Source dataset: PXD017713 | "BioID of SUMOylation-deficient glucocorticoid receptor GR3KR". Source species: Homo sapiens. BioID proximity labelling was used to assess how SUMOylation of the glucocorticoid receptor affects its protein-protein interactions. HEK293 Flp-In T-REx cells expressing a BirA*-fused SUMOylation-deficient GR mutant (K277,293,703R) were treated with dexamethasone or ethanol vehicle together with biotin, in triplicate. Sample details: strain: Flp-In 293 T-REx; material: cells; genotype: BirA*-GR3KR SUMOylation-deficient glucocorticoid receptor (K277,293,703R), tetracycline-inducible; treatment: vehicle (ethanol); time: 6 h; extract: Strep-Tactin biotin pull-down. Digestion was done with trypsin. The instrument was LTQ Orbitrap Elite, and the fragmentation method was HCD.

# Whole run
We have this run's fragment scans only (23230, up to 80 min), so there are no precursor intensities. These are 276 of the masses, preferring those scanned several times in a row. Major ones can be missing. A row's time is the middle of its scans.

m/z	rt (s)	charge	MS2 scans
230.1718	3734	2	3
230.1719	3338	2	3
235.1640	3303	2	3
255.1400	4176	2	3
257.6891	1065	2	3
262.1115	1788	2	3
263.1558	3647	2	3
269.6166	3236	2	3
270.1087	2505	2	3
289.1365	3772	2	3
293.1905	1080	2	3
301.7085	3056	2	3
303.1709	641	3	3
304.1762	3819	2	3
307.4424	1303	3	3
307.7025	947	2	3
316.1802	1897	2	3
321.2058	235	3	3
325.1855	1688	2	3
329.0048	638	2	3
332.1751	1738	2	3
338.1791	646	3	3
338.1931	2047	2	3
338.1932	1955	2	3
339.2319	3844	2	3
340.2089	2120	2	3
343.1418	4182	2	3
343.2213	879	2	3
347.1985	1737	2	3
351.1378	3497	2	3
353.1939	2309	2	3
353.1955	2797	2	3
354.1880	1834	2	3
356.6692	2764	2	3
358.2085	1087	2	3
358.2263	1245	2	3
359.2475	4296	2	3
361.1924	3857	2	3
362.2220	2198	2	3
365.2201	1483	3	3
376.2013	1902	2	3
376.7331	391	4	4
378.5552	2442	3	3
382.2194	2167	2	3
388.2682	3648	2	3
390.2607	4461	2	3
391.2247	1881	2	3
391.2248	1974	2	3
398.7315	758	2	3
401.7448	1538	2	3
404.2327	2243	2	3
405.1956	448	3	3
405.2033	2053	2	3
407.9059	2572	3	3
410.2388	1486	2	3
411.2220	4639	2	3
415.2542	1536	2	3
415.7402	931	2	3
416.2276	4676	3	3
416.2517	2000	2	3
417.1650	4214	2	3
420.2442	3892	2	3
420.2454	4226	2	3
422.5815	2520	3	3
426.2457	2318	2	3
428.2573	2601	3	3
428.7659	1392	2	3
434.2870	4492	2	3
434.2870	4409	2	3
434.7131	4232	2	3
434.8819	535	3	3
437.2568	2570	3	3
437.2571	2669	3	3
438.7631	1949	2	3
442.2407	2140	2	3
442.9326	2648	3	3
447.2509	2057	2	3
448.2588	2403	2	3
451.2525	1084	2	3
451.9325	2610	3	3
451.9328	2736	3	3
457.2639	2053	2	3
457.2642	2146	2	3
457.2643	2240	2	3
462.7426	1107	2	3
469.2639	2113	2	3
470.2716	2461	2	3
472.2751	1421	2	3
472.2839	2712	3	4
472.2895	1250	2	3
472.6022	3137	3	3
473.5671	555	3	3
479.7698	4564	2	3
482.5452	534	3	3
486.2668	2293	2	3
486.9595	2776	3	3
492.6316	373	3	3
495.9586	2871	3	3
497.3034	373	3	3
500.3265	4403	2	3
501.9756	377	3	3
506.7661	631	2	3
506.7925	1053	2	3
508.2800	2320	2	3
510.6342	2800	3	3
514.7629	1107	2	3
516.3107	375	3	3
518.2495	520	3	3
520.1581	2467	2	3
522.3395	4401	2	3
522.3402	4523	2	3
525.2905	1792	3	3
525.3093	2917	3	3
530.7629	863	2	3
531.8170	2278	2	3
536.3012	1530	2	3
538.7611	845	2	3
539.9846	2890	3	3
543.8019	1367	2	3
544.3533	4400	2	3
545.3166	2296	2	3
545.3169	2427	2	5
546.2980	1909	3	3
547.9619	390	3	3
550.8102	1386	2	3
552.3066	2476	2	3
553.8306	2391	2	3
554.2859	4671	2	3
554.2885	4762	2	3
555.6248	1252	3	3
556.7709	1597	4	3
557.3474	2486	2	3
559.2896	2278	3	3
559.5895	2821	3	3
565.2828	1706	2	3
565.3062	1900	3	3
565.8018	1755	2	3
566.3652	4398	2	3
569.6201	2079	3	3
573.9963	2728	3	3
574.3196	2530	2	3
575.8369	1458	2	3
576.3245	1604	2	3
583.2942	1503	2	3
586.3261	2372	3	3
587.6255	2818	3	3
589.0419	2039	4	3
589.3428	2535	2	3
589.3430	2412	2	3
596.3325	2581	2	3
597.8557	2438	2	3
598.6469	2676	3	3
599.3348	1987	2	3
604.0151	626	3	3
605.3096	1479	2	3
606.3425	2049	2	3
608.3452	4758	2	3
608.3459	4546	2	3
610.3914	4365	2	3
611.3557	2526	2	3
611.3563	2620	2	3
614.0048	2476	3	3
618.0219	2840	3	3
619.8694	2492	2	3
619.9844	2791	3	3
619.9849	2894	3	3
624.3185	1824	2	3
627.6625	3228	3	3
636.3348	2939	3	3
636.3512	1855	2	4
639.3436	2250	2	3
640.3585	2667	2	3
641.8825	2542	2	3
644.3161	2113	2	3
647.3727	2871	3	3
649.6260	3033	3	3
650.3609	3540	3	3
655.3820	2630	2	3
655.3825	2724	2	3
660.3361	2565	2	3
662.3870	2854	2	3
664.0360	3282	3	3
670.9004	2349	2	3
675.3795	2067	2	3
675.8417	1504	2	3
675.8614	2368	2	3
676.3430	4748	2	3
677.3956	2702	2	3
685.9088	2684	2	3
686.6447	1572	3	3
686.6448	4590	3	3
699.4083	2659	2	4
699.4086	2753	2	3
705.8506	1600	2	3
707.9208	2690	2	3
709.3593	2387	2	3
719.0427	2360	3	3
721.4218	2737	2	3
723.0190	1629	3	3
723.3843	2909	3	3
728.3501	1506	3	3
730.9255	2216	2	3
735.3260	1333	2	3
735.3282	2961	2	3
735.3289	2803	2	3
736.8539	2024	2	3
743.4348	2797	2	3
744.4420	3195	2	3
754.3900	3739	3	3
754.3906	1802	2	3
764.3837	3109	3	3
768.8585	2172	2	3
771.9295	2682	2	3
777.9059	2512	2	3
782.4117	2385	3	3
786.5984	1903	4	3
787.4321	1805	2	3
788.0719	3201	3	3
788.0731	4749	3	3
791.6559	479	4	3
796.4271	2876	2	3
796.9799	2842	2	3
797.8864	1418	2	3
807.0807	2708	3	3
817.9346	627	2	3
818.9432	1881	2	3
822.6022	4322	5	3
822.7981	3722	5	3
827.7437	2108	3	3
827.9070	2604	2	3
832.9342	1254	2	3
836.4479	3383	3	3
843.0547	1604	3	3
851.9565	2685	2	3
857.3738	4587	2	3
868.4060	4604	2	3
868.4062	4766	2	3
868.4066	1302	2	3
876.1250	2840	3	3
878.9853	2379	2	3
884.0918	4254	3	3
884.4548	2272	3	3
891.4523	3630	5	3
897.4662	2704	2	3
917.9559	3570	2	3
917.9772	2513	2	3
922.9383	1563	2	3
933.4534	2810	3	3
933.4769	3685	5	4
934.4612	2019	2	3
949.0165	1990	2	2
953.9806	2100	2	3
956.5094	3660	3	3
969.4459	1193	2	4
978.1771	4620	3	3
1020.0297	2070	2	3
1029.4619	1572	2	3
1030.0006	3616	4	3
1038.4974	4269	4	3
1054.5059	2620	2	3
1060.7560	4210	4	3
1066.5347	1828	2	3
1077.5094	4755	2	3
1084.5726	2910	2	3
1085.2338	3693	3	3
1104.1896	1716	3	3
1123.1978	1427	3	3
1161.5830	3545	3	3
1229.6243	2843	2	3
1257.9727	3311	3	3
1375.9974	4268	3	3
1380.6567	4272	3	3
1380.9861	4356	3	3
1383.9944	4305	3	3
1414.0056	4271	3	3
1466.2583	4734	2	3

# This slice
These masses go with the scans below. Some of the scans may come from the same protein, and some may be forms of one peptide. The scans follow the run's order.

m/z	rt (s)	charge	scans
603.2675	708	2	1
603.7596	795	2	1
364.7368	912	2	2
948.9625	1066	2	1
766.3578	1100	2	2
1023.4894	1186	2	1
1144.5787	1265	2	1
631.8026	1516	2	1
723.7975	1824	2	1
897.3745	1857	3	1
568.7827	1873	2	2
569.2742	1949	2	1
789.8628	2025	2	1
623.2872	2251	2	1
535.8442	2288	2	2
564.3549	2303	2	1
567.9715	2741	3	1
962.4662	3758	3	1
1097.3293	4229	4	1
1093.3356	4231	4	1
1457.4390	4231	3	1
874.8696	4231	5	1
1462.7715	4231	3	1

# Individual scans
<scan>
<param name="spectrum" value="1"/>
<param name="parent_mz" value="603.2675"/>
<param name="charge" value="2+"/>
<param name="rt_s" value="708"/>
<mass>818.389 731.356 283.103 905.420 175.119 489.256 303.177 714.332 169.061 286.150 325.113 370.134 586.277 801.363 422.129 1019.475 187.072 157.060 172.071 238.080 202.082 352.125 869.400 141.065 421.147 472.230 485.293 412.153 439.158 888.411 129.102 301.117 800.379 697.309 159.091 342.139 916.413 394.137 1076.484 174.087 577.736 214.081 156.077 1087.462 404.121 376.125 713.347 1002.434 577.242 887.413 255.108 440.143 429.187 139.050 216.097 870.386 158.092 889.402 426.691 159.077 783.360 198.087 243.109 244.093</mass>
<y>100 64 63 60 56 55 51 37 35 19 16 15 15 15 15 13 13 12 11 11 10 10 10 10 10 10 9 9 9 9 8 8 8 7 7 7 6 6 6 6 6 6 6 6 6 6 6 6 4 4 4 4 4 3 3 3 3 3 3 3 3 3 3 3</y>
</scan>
Ion assignments: 158.092 y1-NH3, 159.077 a2, 159.091 Imm-W, 169.061 b2-H2O, 172.071 internal GN, 174.087 internal NS-CO, 175.119 y1, 187.072 b2, 198.087 internal SQ-H2O, 202.082 internal NS, 216.097 internal SQ, 243.109 internal QN, 283.103 b3-H2O, 286.150 y2-NH3, 301.117 b3, 303.177 y2, 370.134 b4-H2O, 429.187 internal QNW, 472.230 y3-NH3, 489.256 y3, 586.277 y4-NH3, 714.332 y5-NH3, 731.356 y5, 800.379 y6-H2O, 801.363 y6-NH3, 818.389 y6, 887.413 y7-H2O, 905.420 y7, 1002.434 y8-NH3, 1076.484 y9
Proposed peptide: EGNSSQNWQR (0.99)

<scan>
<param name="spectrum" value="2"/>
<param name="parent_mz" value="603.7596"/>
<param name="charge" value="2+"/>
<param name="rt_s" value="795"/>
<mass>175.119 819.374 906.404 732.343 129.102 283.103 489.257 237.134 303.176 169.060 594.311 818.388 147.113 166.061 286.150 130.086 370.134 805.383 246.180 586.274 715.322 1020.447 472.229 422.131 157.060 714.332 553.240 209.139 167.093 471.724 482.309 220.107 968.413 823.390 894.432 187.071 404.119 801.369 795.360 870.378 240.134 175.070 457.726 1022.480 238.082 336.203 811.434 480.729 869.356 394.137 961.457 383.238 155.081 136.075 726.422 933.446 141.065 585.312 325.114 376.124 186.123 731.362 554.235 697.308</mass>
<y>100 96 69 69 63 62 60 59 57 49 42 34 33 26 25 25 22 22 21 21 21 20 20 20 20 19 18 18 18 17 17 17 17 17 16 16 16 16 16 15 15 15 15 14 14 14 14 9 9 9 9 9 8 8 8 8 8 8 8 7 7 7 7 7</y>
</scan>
Compared with scan 1, the neutral mass is about 0.98 Da heavier. The peaks in common include scan 1's b2, y1, y2 and y3. Moved by the same mass: scan 1's y5 to 732.343, y6 to 819.374, y7 to 906.404.
Ion assignments: 157.060 internal SS-H2O, 169.060 b2-H2O, 175.070 internal SS, 175.119 y1, 187.071 b2, 283.103 b3-H2O, 286.150 y2-NH3, 303.176 y2, 370.134 b4-H2O, 472.229 y3-NH3, 489.257 y3, 586.274 y4-NH3, 715.322 y5-NH3, 732.343 y5, 801.369 y6-H2O, 819.374 y6, 906.404 y7, 1020.447 y8
Proposed peptide: EGNSSQ[+0.9840]NWQR (0.55) or EGNSSQN[+0.9840]WQR (0.45)
The peaks do not settle the modification site.

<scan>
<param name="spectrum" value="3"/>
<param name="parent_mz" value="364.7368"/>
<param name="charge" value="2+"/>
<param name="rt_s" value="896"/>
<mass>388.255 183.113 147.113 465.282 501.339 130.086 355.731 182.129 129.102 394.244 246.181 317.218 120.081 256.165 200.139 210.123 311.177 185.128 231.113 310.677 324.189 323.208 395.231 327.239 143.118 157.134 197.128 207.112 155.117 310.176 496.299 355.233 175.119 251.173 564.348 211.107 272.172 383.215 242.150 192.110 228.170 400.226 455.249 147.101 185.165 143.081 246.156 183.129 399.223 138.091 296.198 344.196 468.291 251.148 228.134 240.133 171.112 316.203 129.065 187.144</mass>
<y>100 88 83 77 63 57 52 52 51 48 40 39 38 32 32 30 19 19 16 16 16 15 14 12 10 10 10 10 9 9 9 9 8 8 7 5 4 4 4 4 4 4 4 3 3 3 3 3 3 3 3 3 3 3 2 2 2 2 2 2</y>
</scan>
Ion assignments: 129.102 y1-H2O, 130.086 y1-NH3, 143.081 internal AA, 143.118 internal AV-CO, 147.113 y1, 157.134 internal IA-CO, 171.112 internal AV, 185.128 internal IA, 200.139 a2, 210.123 b2-H2O, 211.107 b2-NH3, 228.134 b2, 228.170 y2-H2O, 242.150 internal AAV, 246.181 y2, 251.173 y5++, 256.165 internal IAA, 317.218 y3, 323.208 b3-H2O, 324.189 b3-NH3, 355.233 internal VIAA, 355.731 precursor-H2O++, 388.255 y4, 394.244 b4-H2O, 395.231 b4-NH3, 465.282 b5-H2O, 501.339 y5, 564.348 b6-H2O
Proposed peptide: QVIAAVK (0.99)

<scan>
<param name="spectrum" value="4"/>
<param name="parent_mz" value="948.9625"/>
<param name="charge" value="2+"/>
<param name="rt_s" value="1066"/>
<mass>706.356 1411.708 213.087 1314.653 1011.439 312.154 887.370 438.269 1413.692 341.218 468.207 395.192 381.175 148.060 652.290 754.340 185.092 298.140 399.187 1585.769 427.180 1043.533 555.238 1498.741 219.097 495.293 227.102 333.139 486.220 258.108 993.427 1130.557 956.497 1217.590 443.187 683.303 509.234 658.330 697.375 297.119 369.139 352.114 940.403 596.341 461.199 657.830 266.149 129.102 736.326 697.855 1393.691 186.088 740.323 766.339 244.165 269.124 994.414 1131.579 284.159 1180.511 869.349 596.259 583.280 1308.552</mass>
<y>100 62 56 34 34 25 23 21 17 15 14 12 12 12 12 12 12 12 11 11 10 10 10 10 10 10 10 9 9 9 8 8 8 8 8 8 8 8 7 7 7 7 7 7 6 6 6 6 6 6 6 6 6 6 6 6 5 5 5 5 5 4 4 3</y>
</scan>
Ion assignments: 129.102 y1-H2O, 185.092 a2, 213.087 b2, 244.165 y2, 284.159 a3, 312.154 b3, 341.218 y3, 381.175 b4-H2O, 399.187 b4, 438.269 y4, 468.207 b5-H2O, 486.220 b5, 495.293 y5, 583.280 b6, 596.341 y6, 657.830 y14++, 658.330 y14++ iso1, 706.356 y15++, 956.497 y10, 1043.533 y11, 1130.557 y12, 1217.590 y13, 1314.653 y14, 1393.691 y15-H2O, 1411.708 y15, 1498.741 y16, 1585.769 y17
Proposed peptide: PDVSSPPSSSSTATTGPPPK (0.99)

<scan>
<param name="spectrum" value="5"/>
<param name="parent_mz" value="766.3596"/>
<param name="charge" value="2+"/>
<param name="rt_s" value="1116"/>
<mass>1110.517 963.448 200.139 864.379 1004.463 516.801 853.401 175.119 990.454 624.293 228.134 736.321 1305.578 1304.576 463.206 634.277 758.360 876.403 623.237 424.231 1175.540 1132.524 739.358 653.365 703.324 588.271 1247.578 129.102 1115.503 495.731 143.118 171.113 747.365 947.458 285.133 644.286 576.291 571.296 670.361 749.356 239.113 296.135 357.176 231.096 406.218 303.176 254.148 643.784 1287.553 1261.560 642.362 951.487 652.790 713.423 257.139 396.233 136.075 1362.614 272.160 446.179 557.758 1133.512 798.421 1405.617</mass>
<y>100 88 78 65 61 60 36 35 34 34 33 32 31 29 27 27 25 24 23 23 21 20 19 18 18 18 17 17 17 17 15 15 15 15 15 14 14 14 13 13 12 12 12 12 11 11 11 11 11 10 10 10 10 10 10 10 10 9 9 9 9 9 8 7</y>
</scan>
Ion assignments: 136.075 Imm-Y, 175.119 y1, 200.139 a2, 228.134 b2, 303.176 y3, 357.176 b3, 446.179 y4-NH3, 463.206 y4, 495.731 y8++, 576.291 y5, 588.271 y10++, 643.784 y11-H2O++, 644.286 y11-H2O++ iso1, 652.790 y11++, 739.358 y6, 853.401 y7, 990.454 y8, 1175.540 y10, 1287.553 y11-NH3, 1304.576 y11, 1305.578 y11 iso1
Proposed peptide: [+57.0215]-AVEGQHNYLC[+57.0215]AGR (0.70)

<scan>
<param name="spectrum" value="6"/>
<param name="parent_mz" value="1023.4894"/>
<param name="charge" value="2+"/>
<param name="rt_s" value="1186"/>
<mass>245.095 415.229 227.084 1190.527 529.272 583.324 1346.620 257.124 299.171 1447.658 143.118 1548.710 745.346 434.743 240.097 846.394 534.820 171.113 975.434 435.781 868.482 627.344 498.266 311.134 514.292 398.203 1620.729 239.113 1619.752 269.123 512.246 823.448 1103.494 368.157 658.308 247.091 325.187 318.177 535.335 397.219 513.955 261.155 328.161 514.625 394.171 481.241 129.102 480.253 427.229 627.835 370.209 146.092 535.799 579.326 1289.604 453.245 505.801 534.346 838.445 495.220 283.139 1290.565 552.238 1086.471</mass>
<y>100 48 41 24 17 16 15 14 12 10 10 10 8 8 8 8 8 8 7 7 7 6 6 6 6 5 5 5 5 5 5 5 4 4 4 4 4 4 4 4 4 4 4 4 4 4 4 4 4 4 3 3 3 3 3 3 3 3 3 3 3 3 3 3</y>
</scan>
Ion assignments: 129.102 y1-H2O, 143.118 a2, 171.113 b2, 257.124 internal QQ, 261.155 y2, 269.123 internal NPG, 299.171 b3, 318.177 y3, 328.161 internal QQA, 370.209 internal IQQ, 397.219 y4-H2O, 398.203 y4-NH3, 415.229 y4, 427.229 b4, 480.253 b5-H2O, 481.241 b5-NH3, 498.266 b5, 512.246 y5-NH3, 529.272 y5, 658.308 y6, 745.346 y7, 838.445 b9-H2O, 846.394 y8, 975.434 y9, 1086.471 y10-NH3, 1103.494 y10, 1190.527 y11, 1289.604 y12, 1346.620 y13, 1447.658 y14, 1548.710 y15, 1619.752 y16
Proposed peptide: GIQQATTGVSQETSENPGNK (0.99)

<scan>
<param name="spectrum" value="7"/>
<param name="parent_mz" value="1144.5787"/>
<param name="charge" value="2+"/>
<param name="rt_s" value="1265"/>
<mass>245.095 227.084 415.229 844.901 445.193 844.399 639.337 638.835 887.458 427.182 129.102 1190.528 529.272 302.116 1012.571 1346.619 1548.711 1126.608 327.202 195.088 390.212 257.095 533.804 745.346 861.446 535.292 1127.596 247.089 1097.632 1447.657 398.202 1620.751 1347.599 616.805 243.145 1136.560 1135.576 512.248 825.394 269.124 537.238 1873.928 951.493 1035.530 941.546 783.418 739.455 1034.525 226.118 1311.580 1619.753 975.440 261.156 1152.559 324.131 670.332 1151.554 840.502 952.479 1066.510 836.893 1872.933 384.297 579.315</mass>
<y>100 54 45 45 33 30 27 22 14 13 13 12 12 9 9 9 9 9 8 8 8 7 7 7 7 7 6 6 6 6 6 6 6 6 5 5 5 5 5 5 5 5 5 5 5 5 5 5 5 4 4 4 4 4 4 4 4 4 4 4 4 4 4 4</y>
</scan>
Ion assignments: 129.102 y1-H2O, 243.145 y2-H2O, 261.156 y2, 269.124 internal NPG, 398.202 y4-NH3, 415.229 y4, 512.248 y5-NH3, 529.272 y5, 739.455 b7, 745.346 y7, 840.502 b8, 941.546 b9, 975.440 y9, 1097.632 b11, 1135.576 precursor-NH3++, 1190.528 y11, 1346.619 y13, 1447.657 y14, 1548.711 y15, 1619.753 y16, 1620.751 y16 iso1, 1872.933 b18, 1873.928 b18 iso1
Proposed peptide: IKGIQQATTGVSQETSENPGNK picked at isotope +1 (0.90)

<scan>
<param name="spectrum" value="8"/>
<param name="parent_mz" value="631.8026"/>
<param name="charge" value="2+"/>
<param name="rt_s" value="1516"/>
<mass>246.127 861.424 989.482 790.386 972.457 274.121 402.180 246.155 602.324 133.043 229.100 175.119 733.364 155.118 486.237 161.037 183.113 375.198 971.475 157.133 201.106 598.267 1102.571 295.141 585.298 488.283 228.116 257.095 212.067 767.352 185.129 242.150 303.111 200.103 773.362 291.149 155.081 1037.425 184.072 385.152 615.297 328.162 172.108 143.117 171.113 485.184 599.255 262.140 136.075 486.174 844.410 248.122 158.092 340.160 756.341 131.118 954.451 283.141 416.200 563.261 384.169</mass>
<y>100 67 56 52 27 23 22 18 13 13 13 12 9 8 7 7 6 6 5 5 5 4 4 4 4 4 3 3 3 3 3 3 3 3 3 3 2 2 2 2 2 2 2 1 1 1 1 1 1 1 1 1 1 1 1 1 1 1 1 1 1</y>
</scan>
Ion assignments: 133.043 a1, 158.092 y1-NH3, 172.108 internal QA-CO, 175.119 y1, 200.103 internal QA, 242.150 internal LQ, 246.127 a2, 246.155 y2, 274.121 b2, 303.111 internal GMN, 375.198 y3, 384.169 b3-H2O, 385.152 b3-NH3, 402.180 b3, 486.237 y9-H2O++, 488.283 y4, 585.298 y5-NH3, 602.324 y5, 733.364 y6, 773.362 y7-NH3, 790.386 y7, 861.424 y8, 971.475 y9-H2O, 972.457 y9-NH3, 989.482 y9, 1102.571 y10
Proposed peptide: C[+57.0215]LQAGMNLEAR (0.99)

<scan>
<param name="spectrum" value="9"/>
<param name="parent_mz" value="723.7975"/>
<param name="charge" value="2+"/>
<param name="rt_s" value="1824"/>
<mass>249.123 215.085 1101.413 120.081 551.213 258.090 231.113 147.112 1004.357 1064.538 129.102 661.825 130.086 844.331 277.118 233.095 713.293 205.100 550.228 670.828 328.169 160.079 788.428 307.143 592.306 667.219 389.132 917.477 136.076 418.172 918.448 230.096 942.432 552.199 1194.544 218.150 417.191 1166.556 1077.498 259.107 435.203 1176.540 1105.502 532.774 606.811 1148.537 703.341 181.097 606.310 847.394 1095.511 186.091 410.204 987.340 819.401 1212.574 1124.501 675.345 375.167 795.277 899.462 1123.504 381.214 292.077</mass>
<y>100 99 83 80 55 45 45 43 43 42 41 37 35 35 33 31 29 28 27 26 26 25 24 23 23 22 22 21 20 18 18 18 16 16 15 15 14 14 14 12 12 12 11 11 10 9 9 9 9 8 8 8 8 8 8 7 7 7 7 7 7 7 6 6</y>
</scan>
Ion assignments: 129.102 y1-H2O, 130.086 y1-NH3, 136.076 Imm-Y, 147.112 y1, 205.100 a2, 215.085 b2-H2O, 230.096 internal PC[+57.0215]-CO, 233.095 b2, 258.090 internal PC[+57.0215], 292.077 internal C[+57.0215]M, 307.143 y2, 328.169 b3-H2O, 389.132 internal PC[+57.0215]M, 417.191 y3-H2O, 418.172 y3-NH3, 435.203 y3, 550.228 y4, 551.213 y8++, 667.219 internal PC[+57.0215]MYD, 713.293 y5, 795.277 internal PC[+57.0215]MYDQ, 844.331 y6, 987.340 y7-NH3, 1004.357 y7, 1101.413 y8
Proposed peptide: MTLPC[+57.0215]MYDQC[+57.0215]K (0.99)

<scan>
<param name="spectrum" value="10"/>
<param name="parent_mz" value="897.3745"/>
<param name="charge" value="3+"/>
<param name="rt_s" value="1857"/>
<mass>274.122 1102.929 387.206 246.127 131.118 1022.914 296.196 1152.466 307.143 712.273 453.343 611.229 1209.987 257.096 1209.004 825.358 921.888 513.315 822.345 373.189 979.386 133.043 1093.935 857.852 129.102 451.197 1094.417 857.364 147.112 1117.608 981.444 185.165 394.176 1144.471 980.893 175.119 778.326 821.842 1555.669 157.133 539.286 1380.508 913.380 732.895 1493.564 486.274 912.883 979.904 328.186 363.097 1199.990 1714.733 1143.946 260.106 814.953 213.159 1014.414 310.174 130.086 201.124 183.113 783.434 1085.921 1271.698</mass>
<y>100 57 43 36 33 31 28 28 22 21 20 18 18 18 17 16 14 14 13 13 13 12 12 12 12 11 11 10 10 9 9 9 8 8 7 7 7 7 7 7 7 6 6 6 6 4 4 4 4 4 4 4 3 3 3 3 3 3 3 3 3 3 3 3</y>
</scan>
Ion assignments: 129.102 y1-H2O, 130.086 y1-NH3, 133.043 Imm-C(cam), 147.112 y1, 185.165 internal LV-CO, 213.159 internal LV, 246.127 a2, 260.106 internal VC[+57.0215], 274.122 b2, 307.143 y2, 363.097 internal C[+57.0215]SD, 373.189 internal C[+57.0215]LV, 387.206 b3, 394.176 y3, 451.197 y4, 486.274 b4, 611.229 y5, 712.273 y6, 778.326 y13++, 821.842 y14++, 822.345 y14++ iso1, 825.358 y7, 857.364 y15++, 912.883 y16-H2O++, 913.380 y16-NH3++, 921.888 y16++, 979.386 y17++, 981.444 y9, 1022.914 y18++, 1093.935 y19-H2O++, 1094.417 y19-NH3++, 1102.929 y19++, 1143.946 y20-NH3++, 1152.466 y20++, 1199.990 y21-H2O++, 1209.004 y21++
Proposed peptide: LC[+57.0215]LVC[+57.0215]SDEASGC[+57.0215]H[+57.0215]YGVLTC[+57.0215]GSC[+57.0215]K (0.70)

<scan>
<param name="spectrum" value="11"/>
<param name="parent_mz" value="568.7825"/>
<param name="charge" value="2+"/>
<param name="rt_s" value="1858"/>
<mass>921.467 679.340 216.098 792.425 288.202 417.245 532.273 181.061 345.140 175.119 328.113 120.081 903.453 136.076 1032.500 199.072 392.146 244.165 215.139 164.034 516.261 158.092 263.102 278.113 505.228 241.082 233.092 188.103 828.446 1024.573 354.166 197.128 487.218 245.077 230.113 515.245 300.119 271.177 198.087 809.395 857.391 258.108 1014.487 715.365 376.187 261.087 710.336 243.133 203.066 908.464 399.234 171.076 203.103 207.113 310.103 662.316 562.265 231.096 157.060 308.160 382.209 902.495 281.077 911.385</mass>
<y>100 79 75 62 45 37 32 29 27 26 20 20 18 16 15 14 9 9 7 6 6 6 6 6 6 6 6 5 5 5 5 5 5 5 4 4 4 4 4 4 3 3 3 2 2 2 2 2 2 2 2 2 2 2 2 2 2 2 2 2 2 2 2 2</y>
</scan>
Ion assignments: 120.081 Imm-F, 158.092 y1-NH3, 175.119 y1, 188.103 a2, 198.087 b2-H2O, 199.072 b2-NH3, 215.139 internal EL-CO, 216.098 b2, 230.113 internal QE-CO, 243.133 internal EL, 245.077 internal DE, 258.108 internal QE, 263.102 internal FD, 271.177 y2-NH3, 288.202 y2, 328.113 b3-NH3, 345.140 b3, 376.187 internal LFD, 392.146 internal FDE, 399.234 y3-H2O, 417.245 y3, 505.228 internal ELFD, 515.245 y4-NH3, 516.261 y8-H2O++, 532.273 y4, 662.316 y5-NH3, 679.340 y5, 792.425 y6, 903.453 y7-H2O, 921.467 y7, 1032.500 y8-NH3
Proposed peptide: SQELFDEIR (0.99)

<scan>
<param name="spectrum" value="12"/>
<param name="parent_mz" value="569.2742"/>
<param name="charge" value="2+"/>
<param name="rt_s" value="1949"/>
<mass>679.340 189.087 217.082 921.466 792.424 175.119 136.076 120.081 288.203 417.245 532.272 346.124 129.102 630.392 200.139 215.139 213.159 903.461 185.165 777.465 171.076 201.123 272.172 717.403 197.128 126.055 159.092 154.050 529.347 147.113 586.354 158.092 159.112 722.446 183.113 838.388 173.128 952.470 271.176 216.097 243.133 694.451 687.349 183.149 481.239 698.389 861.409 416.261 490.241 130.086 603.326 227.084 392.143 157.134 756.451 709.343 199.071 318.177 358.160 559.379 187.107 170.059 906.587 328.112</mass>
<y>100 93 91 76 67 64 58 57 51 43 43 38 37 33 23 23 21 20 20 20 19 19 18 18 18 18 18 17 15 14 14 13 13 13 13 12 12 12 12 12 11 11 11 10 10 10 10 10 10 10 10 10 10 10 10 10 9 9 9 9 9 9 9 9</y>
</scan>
Against scan 11, this peptide measures about 0.98 Da heavier. Shared peaks include that scan's y1, y2, y3, y4, y5, y6 and y7. Shifted by that mass: that scan's b2 to 217.082, b3 to 346.124.
Ion assignments: 120.081 Imm-F, 158.092 y1-NH3, 175.119 y1, 189.087 a2, 199.071 b2-H2O, 215.139 internal EL-CO, 217.082 b2, 243.133 internal EL, 271.176 y2-NH3, 288.203 y2, 328.112 b3-H2O, 346.124 b3, 358.160 internal DEI, 392.143 internal FDE, 417.245 y3, 532.272 y4, 679.340 y5, 792.424 y6, 903.461 y7-H2O, 921.466 y7
Proposed peptide: SQ[+0.9840]ELFDEIR (0.98)

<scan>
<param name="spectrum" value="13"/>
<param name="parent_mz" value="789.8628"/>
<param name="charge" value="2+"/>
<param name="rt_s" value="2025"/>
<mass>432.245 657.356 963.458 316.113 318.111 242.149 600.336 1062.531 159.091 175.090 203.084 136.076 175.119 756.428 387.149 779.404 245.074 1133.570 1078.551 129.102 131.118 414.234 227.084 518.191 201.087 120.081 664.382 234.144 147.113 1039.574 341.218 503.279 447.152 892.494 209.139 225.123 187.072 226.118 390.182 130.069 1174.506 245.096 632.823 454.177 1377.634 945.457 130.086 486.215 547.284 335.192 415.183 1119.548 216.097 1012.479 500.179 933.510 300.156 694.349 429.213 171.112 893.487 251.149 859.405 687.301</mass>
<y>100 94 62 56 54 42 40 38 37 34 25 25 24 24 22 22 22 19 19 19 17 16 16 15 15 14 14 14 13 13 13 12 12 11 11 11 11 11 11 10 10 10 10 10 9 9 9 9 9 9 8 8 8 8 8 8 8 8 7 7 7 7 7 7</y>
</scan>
Ion assignments: 129.102 y1-H2O, 130.086 y1-NH3, 136.076 Imm-Y, 147.113 y1, 225.123 b2-NH3, 242.149 b2, 341.218 b3, 390.182 y3-CH4SO, 454.177 y3, 1174.506 y9-CH4SO
Proposed peptide: LQVSYEEYLC[+57.0215]M[+15.9949]K (0.90)

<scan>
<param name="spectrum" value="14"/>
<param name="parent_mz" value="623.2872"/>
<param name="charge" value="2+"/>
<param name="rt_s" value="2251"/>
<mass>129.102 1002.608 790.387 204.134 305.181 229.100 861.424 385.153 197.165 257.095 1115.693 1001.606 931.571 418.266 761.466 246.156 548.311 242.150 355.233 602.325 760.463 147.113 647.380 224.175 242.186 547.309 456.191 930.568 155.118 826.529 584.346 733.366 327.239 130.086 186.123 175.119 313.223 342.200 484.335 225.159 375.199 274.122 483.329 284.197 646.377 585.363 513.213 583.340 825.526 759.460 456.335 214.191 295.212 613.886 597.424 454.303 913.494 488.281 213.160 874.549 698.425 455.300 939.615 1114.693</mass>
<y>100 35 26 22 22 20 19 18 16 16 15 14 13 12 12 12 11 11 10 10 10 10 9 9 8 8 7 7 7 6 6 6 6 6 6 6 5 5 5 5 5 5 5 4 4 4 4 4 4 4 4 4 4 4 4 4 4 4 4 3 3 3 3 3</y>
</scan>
Against scan 8, this peptide measures about 17.03 Da lighter. Recurring here: that scan's y1, y2, y3, y4, y5, y6, y7 and y8. Shifted by that mass: scan 8's b3 to 385.153.
Ion assignments: 175.119 y1, 246.156 y2, 274.122 b2, 375.199 y3, 385.153 b3, 456.191 b4, 488.281 y4, 513.213 b5, 602.325 y5, 733.366 y6, 790.387 y7, 861.424 y8
Proposed peptide: C[+57.0215]LQ[-17.0265]AGMNLEAR (0.75)

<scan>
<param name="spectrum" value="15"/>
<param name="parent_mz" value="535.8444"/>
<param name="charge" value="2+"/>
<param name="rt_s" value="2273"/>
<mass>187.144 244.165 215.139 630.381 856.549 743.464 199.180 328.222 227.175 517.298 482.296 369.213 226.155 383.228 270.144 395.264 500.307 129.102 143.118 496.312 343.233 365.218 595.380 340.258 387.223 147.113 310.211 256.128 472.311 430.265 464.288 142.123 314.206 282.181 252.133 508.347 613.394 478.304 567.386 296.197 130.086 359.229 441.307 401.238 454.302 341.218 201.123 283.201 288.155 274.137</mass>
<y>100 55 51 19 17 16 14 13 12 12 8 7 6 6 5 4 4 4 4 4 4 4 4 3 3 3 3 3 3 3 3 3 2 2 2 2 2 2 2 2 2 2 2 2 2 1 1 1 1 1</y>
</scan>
Ion assignments: 129.102 y1-H2O, 130.086 y1-NH3, 147.113 y1, 187.144 a2, 199.180 internal LL-CO, 201.123 internal LS, 215.139 b2, 226.155 y2-H2O, 227.175 internal LL, 244.165 y2, 256.128 internal SSV-H2O, 270.144 internal LSS-H2O, 274.137 internal SSV, 288.155 internal LSS, 296.197 internal LLS-H2O, 310.211 b3-H2O, 314.206 internal LLS, 328.222 b3, 340.258 internal LLL, 343.233 y3, 387.223 internal LSSV, 401.238 internal LLSS, 430.265 y4, 441.307 b4, 517.298 y5, 630.381 y6, 743.464 y7, 856.549 y8
Proposed peptide: TLLLLSSVPK (0.99)

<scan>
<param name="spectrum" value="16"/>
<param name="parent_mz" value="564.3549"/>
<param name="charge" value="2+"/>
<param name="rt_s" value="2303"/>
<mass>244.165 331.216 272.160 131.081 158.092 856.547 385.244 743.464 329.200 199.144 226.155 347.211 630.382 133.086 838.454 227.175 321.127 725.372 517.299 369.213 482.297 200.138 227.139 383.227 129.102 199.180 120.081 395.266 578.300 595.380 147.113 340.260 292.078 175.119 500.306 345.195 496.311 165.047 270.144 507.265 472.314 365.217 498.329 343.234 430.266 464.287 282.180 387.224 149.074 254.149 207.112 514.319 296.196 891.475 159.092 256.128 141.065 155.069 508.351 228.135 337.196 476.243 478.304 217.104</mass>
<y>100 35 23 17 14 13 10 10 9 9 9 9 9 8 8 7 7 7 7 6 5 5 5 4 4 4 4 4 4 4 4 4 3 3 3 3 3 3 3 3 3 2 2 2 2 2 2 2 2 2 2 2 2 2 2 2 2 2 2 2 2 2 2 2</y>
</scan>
Compared with scan 15, this peptide measures about 57.02 Da heavier. Recurring here: scan 15's y1, y2, y3, y4, y5, y6, y7 and y8. Moved by the same mass: that scan's b2 to 272.160, b3 to 385.244, b4 to 498.329.
Ion assignments: 129.102 y1-H2O, 131.081 a1, 147.113 y1, 199.180 internal LL-CO, 226.155 y2-H2O, 227.139 y2-NH3, 227.175 internal LL, 244.165 y2, 254.149 b2-H2O, 272.160 b2, 340.260 internal LLL, 343.234 y3, 385.244 b3, 387.224 internal LSSV, 430.266 y4, 498.329 b4, 517.299 y5, 630.382 y6, 743.464 y7, 856.547 y8
Proposed peptide: [+57.0215]-TLLLLSSVPK (0.70)

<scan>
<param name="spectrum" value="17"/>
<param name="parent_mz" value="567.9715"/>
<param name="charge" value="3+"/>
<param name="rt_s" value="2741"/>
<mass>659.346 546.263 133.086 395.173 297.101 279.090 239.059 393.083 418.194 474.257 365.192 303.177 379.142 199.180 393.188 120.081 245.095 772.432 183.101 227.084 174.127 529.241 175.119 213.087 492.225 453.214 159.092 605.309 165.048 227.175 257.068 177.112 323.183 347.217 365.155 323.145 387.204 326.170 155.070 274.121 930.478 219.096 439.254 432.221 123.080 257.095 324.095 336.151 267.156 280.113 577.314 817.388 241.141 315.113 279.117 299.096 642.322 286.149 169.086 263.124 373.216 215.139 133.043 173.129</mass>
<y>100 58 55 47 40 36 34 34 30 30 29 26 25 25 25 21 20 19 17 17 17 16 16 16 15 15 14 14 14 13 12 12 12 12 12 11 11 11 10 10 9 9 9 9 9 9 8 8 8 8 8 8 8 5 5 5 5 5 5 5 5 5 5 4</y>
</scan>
Ion assignments: 120.081 Imm-F, 133.043 Imm-C(cam), 175.119 y1, 199.180 a2, 227.175 b2, 286.149 y2-NH3, 303.177 y2, 326.170 internal PDL, 379.142 internal C[+57.0215]FA, 387.204 b3, 432.221 y3, 439.254 internal PDLI, 492.225 internal LC[+57.0215]FA, 529.241 y4-NH3, 546.263 y4, 577.314 a5, 605.309 b5, 642.322 y5-NH3, 659.346 y5, 772.432 y6, 817.388 b7, 930.478 b8
Proposed peptide: LLC[+57.0215]FAPDLIINEQR (0.99)

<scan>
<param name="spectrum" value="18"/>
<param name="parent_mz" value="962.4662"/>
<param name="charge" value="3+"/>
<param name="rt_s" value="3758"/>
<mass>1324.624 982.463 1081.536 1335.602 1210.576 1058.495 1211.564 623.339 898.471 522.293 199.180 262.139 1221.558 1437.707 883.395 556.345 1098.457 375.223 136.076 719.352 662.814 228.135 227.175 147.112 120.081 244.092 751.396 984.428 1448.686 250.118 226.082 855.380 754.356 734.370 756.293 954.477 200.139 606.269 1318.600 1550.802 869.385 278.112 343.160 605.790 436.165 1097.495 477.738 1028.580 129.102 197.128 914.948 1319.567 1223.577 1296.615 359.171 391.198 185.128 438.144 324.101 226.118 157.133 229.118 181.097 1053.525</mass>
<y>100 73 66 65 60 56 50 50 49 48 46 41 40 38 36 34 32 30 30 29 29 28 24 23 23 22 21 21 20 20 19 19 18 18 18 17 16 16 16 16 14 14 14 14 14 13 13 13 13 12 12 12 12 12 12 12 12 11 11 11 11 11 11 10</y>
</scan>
Ion assignments: 120.081 Imm-F, 129.102 y1-H2O, 136.076 Imm-Y, 147.112 y1, 199.180 a2, 200.139 internal NL-CO, 226.082 internal EN-H2O, 227.175 b2, 228.135 internal NL, 229.118 internal LD, 244.092 internal EN, 250.118 internal NY-CO, 262.139 y2, 278.112 internal NY, 324.101 internal YC[+57.0215], 343.160 internal VEN, 375.223 y3, 391.198 internal LNY, 436.165 internal C[+57.0215]FQ, 438.144 internal NYC[+57.0215], 522.293 y4, 605.790 b10++, 623.339 y5, 662.814 b11++, 719.352 b12++, 734.370 y6-NH3, 751.396 y6, 754.356 b6, 883.395 b7, 898.471 y7, 982.463 b8, 1058.495 y8, 1081.536 b9, 1210.576 b10, 1221.558 y9, 1324.624 b11, 1335.602 y10, 1437.707 b12, 1448.686 y11, 1550.802 b13
Proposed peptide: LLDSMH[+57.0215]EVVENLLNYC[+57.0215]FQTFLDK (0.60) or LLDSM[+57.0215]HEVVENLLNYC[+57.0215]FQTFLDK (0.10) or LLD[+57.0215]SMHEVVENLLNYC[+57.0215]FQTFLDK (0.05)
The peaks do not settle the modification site.

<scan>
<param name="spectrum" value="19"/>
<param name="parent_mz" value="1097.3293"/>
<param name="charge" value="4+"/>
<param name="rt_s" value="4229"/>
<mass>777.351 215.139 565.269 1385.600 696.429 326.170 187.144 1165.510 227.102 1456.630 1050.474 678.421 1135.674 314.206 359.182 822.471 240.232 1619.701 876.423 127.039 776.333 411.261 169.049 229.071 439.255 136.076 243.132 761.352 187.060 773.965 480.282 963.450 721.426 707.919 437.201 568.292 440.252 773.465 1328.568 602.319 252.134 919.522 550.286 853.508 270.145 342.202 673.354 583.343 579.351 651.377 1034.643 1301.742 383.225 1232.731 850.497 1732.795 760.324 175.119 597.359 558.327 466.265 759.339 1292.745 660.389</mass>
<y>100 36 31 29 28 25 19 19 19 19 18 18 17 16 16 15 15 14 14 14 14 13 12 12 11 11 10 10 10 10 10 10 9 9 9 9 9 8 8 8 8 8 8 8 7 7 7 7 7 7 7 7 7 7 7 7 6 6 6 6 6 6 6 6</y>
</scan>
Ion assignments: 136.076 Imm-Y, 175.119 y1, 187.144 a2, 215.139 b2, 227.102 internal EP, 243.132 internal LE, 252.134 internal PAT-H2O, 270.145 internal PAT, 314.206 b3, 326.170 internal PEV, 342.202 internal LEV, 359.182 y2-H2O, 411.261 b4, 439.255 internal VIEP, 440.252 internal TLPQ, 480.282 internal PATLP, 565.269 y4, 583.343 b6, 602.319 internal PEVLY, 673.354 internal PEVLYA, 678.421 b7-H2O, 696.429 b7, 759.339 y6-H2O, 760.324 y6-NH3, 777.351 y6, 876.423 y7, 963.450 y8, 1050.474 y9, 1135.674 b11, 1165.510 y10, 1232.731 b12, 1328.568 y11, 1385.600 y12, 1456.630 y13, 1619.701 y14, 1732.795 y15
Proposed peptide: TIVPATLPQLTPTLVSLLEVIEPEVLYAGYDSSVPDSTW[+15.9949]R (0.70)

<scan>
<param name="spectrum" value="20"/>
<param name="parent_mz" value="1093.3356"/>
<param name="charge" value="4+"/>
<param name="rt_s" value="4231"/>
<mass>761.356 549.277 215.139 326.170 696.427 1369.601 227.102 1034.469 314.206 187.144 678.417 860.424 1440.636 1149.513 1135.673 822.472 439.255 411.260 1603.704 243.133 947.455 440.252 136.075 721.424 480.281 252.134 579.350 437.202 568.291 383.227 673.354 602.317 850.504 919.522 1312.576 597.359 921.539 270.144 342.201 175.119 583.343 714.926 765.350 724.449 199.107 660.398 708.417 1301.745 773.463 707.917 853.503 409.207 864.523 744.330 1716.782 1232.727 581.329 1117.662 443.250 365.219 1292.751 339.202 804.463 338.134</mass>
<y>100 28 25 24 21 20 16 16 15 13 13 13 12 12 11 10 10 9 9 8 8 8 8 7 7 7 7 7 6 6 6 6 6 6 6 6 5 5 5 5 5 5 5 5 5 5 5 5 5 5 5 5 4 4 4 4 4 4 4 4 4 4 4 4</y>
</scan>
Ion assignments: 136.075 Imm-Y, 175.119 y1, 187.144 a2, 199.107 internal TP, 215.139 b2, 227.102 internal EP, 243.133 internal LE, 252.134 internal PAT-H2O, 270.144 internal PAT, 314.206 b3, 326.170 internal PEV, 339.202 internal LPQ, 342.201 internal LEV, 383.227 internal PATL, 411.260 b4, 439.255 internal VIEP, 440.252 internal TLPQ, 443.250 internal SLLE, 480.281 internal PATLP, 549.277 y4, 583.343 b6, 602.317 internal PEVLY, 673.354 internal PEVLYA, 678.417 b7-H2O, 696.427 b7, 744.330 y6-NH3, 761.356 y6, 860.424 y7, 921.539 b9, 947.455 y8, 1117.662 b11-H2O, 1135.673 b11, 1149.513 y10, 1232.727 b12, 1312.576 y11, 1369.601 y12, 1440.636 y13, 1603.704 y14, 1716.782 y15
Proposed peptide: TIVPATLPQLTPTLVSLLEVIEPEVLYAGYDSSVPDSTWR (0.90)

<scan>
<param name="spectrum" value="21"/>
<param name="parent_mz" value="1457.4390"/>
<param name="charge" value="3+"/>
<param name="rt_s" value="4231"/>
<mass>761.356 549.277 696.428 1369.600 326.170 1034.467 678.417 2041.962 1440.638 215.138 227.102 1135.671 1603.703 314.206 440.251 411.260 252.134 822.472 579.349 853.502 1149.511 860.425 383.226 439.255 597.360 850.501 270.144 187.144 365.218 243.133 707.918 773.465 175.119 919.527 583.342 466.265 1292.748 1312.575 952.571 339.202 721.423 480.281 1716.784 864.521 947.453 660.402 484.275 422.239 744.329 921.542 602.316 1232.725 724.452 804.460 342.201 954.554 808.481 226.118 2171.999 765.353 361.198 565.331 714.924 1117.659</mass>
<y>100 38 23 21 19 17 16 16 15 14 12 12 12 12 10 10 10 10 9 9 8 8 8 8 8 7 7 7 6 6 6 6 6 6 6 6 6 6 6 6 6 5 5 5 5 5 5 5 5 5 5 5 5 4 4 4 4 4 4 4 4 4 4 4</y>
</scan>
The same neutral mass as scan 20, in a different charge state and at about the same time. The peaks in common include scan 20's y7, y8, y10, y11, y12, y13, y14 and y15.
Ion assignments: 175.119 y1, 187.144 a2, 215.138 b2, 226.118 internal PQ, 227.102 internal EP, 243.133 internal LE, 252.134 internal PAT-H2O, 270.144 internal PAT, 314.206 b3, 326.170 internal PEV, 339.202 internal LPQ, 342.201 internal LEV, 361.198 y2, 383.226 internal PATL, 411.260 b4, 439.255 internal VIEP, 440.251 internal TLPQ, 480.281 internal PATLP, 549.277 y4, 565.331 b6-H2O, 583.342 b6, 602.316 internal PEVLY, 678.417 b7-H2O, 696.428 b7, 744.329 y6-NH3, 761.356 y6, 860.425 y7, 921.542 b9, 947.453 y8, 1117.659 b11-H2O, 1135.671 b11, 1149.511 y10, 1232.725 b12, 1312.575 y11, 1369.600 y12, 1440.638 y13, 1603.703 y14, 1716.784 y15, 2041.962 y18
Proposed peptide: TIVPATLPQLTPTLVSLLEVIEPEVLYAGYDSSVPDSTWR (0.99)

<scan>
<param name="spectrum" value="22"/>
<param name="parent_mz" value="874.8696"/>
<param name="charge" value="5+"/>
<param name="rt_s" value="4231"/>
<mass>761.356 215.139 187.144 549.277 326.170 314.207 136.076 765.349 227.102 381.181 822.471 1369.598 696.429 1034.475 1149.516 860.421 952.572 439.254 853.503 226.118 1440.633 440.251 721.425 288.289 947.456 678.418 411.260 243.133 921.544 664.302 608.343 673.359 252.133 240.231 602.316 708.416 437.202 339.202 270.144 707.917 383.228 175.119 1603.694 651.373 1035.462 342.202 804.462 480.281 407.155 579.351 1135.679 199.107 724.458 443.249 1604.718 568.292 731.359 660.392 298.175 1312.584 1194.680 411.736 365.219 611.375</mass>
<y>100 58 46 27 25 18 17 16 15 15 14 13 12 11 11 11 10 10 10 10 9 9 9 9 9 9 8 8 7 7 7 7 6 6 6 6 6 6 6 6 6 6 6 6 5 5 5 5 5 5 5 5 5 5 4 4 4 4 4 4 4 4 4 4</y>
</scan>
Same neutral mass as scan 20, in a different charge state and at about the same time. Shared peaks include scan 20's y6, y7, y8, y10, y11, y12, y13 and y14.
Ion assignments: 136.076 Imm-Y, 175.119 y1, 187.144 a2, 199.107 internal TP, 215.139 b2, 226.118 internal PQ, 227.102 internal EP, 243.133 internal LE, 252.133 internal PAT-H2O, 270.144 internal PAT, 314.207 b3, 326.170 internal PEV, 339.202 internal LPQ, 342.202 internal LEV, 381.181 y6++, 383.228 internal PATL, 407.155 internal AGYD, 411.260 b4, 439.254 internal VIEP, 440.251 internal TLPQ, 443.249 internal SLLE, 480.281 internal PATLP, 549.277 y4, 602.316 internal PEVLY, 608.343 internal PATLPQ, 611.375 internal PTLVSL, 664.302 y5, 678.418 b7-H2O, 696.429 b7, 761.356 y6, 860.421 y7, 921.544 b9, 947.456 y8, 1034.475 y9, 1135.679 b11, 1149.516 y10, 1312.584 y11, 1369.598 y12, 1440.633 y13, 1603.694 y14
Proposed peptide: TIVPATLPQLTPTLVSLLEVIEPEVLYAGYDSSVPDSTWR (0.90)

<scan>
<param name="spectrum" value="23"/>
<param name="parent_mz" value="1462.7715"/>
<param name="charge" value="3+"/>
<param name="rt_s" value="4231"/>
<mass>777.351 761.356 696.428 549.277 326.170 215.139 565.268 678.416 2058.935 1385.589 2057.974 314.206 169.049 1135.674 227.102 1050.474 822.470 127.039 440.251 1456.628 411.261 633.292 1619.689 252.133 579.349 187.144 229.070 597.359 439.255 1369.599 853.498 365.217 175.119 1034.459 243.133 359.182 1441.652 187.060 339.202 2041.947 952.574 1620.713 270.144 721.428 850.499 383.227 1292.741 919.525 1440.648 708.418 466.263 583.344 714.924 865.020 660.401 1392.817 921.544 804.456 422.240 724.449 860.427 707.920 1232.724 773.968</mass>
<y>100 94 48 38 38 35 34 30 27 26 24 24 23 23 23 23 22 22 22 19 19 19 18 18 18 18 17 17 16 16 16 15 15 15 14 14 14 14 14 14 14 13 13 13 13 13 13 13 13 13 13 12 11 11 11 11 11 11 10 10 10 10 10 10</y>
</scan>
Ion assignments: nothing assigned
Proposed peptide: unknown

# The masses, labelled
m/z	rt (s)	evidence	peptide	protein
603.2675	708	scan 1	EGNSSQNWQR	NR3C1
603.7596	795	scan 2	EGNSSQ[+0.9840]NWQR (site uncertain)	NR3C1
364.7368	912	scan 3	QVIAAVK	NR3C1
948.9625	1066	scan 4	PDVSSPPSSSSTATTGPPPK	NR3C1
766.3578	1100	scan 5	[+57.0215]-AVEGQHNYLC[+57.0215]AGR (uncertain)	NR3C1 (or a close relative), if the peptide is right
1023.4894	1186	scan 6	GIQQATTGVSQETSENPGNK	NR3C1
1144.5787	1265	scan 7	IKGIQQATTGVSQETSENPGNK picked at isotope +1	NR3C1
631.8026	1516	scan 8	C[+57.0215]LQAGMNLEAR	NR3C1
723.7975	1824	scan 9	MTLPC[+57.0215]MYDQC[+57.0215]K	NR3C1
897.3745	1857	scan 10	LC[+57.0215]LVC[+57.0215]SDEASGC[+57.0215]H[+57.0215]YGVLTC[+57.0215]GSC[+57.0215]K (uncertain)	NR3C1, if the peptide is right
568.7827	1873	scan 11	SQELFDEIR	NR3C1
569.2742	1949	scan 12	SQ[+0.9840]ELFDEIR	NR3C1
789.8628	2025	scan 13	LQVSYEEYLC[+57.0215]M[+15.9949]K	NR3C1
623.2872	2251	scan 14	C[+57.0215]LQ[-17.0265]AGMNLEAR (uncertain)	NR3C1, if the peptide is right
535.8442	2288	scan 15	TLLLLSSVPK	NR3C1
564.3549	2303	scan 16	[+57.0215]-TLLLLSSVPK (uncertain)	NR3C1, if the peptide is right
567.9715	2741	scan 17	LLC[+57.0215]FAPDLIINEQR	NR3C1
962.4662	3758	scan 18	LLDSMH[+57.0215]EVVENLLNYC[+57.0215]FQTFLDK (uncertain)	NR3C1, if the peptide is right
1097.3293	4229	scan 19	TIVPATLPQLTPTLVSLLEVIEPEVLYAGYDSSVPDSTW[+15.9949]R (uncertain)	NR3C1, if the peptide is right
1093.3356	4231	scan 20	TIVPATLPQLTPTLVSLLEVIEPEVLYAGYDSSVPDSTWR	NR3C1
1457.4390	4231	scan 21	TIVPATLPQLTPTLVSLLEVIEPEVLYAGYDSSVPDSTWR	NR3C1
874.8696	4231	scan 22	TIVPATLPQLTPTLVSLLEVIEPEVLYAGYDSSVPDSTWR	NR3C1
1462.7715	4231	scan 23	unlabelled	-

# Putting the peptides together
- Scans 1, 2, 3, 4, 6, 7, 8, 9, 11, 12, 13, 15, 17, 20, 21 and 22: 12 peptides of Glucocorticoid receptor (NR3C1, P04150). These scans cover residues 400-419, 481-491, 497-558, 570-576, 620-644, 656-677, 682-690 and 705-714 of its 777 residues. Scans 5, 10, 14, 16, 18 and 19 may belong here too.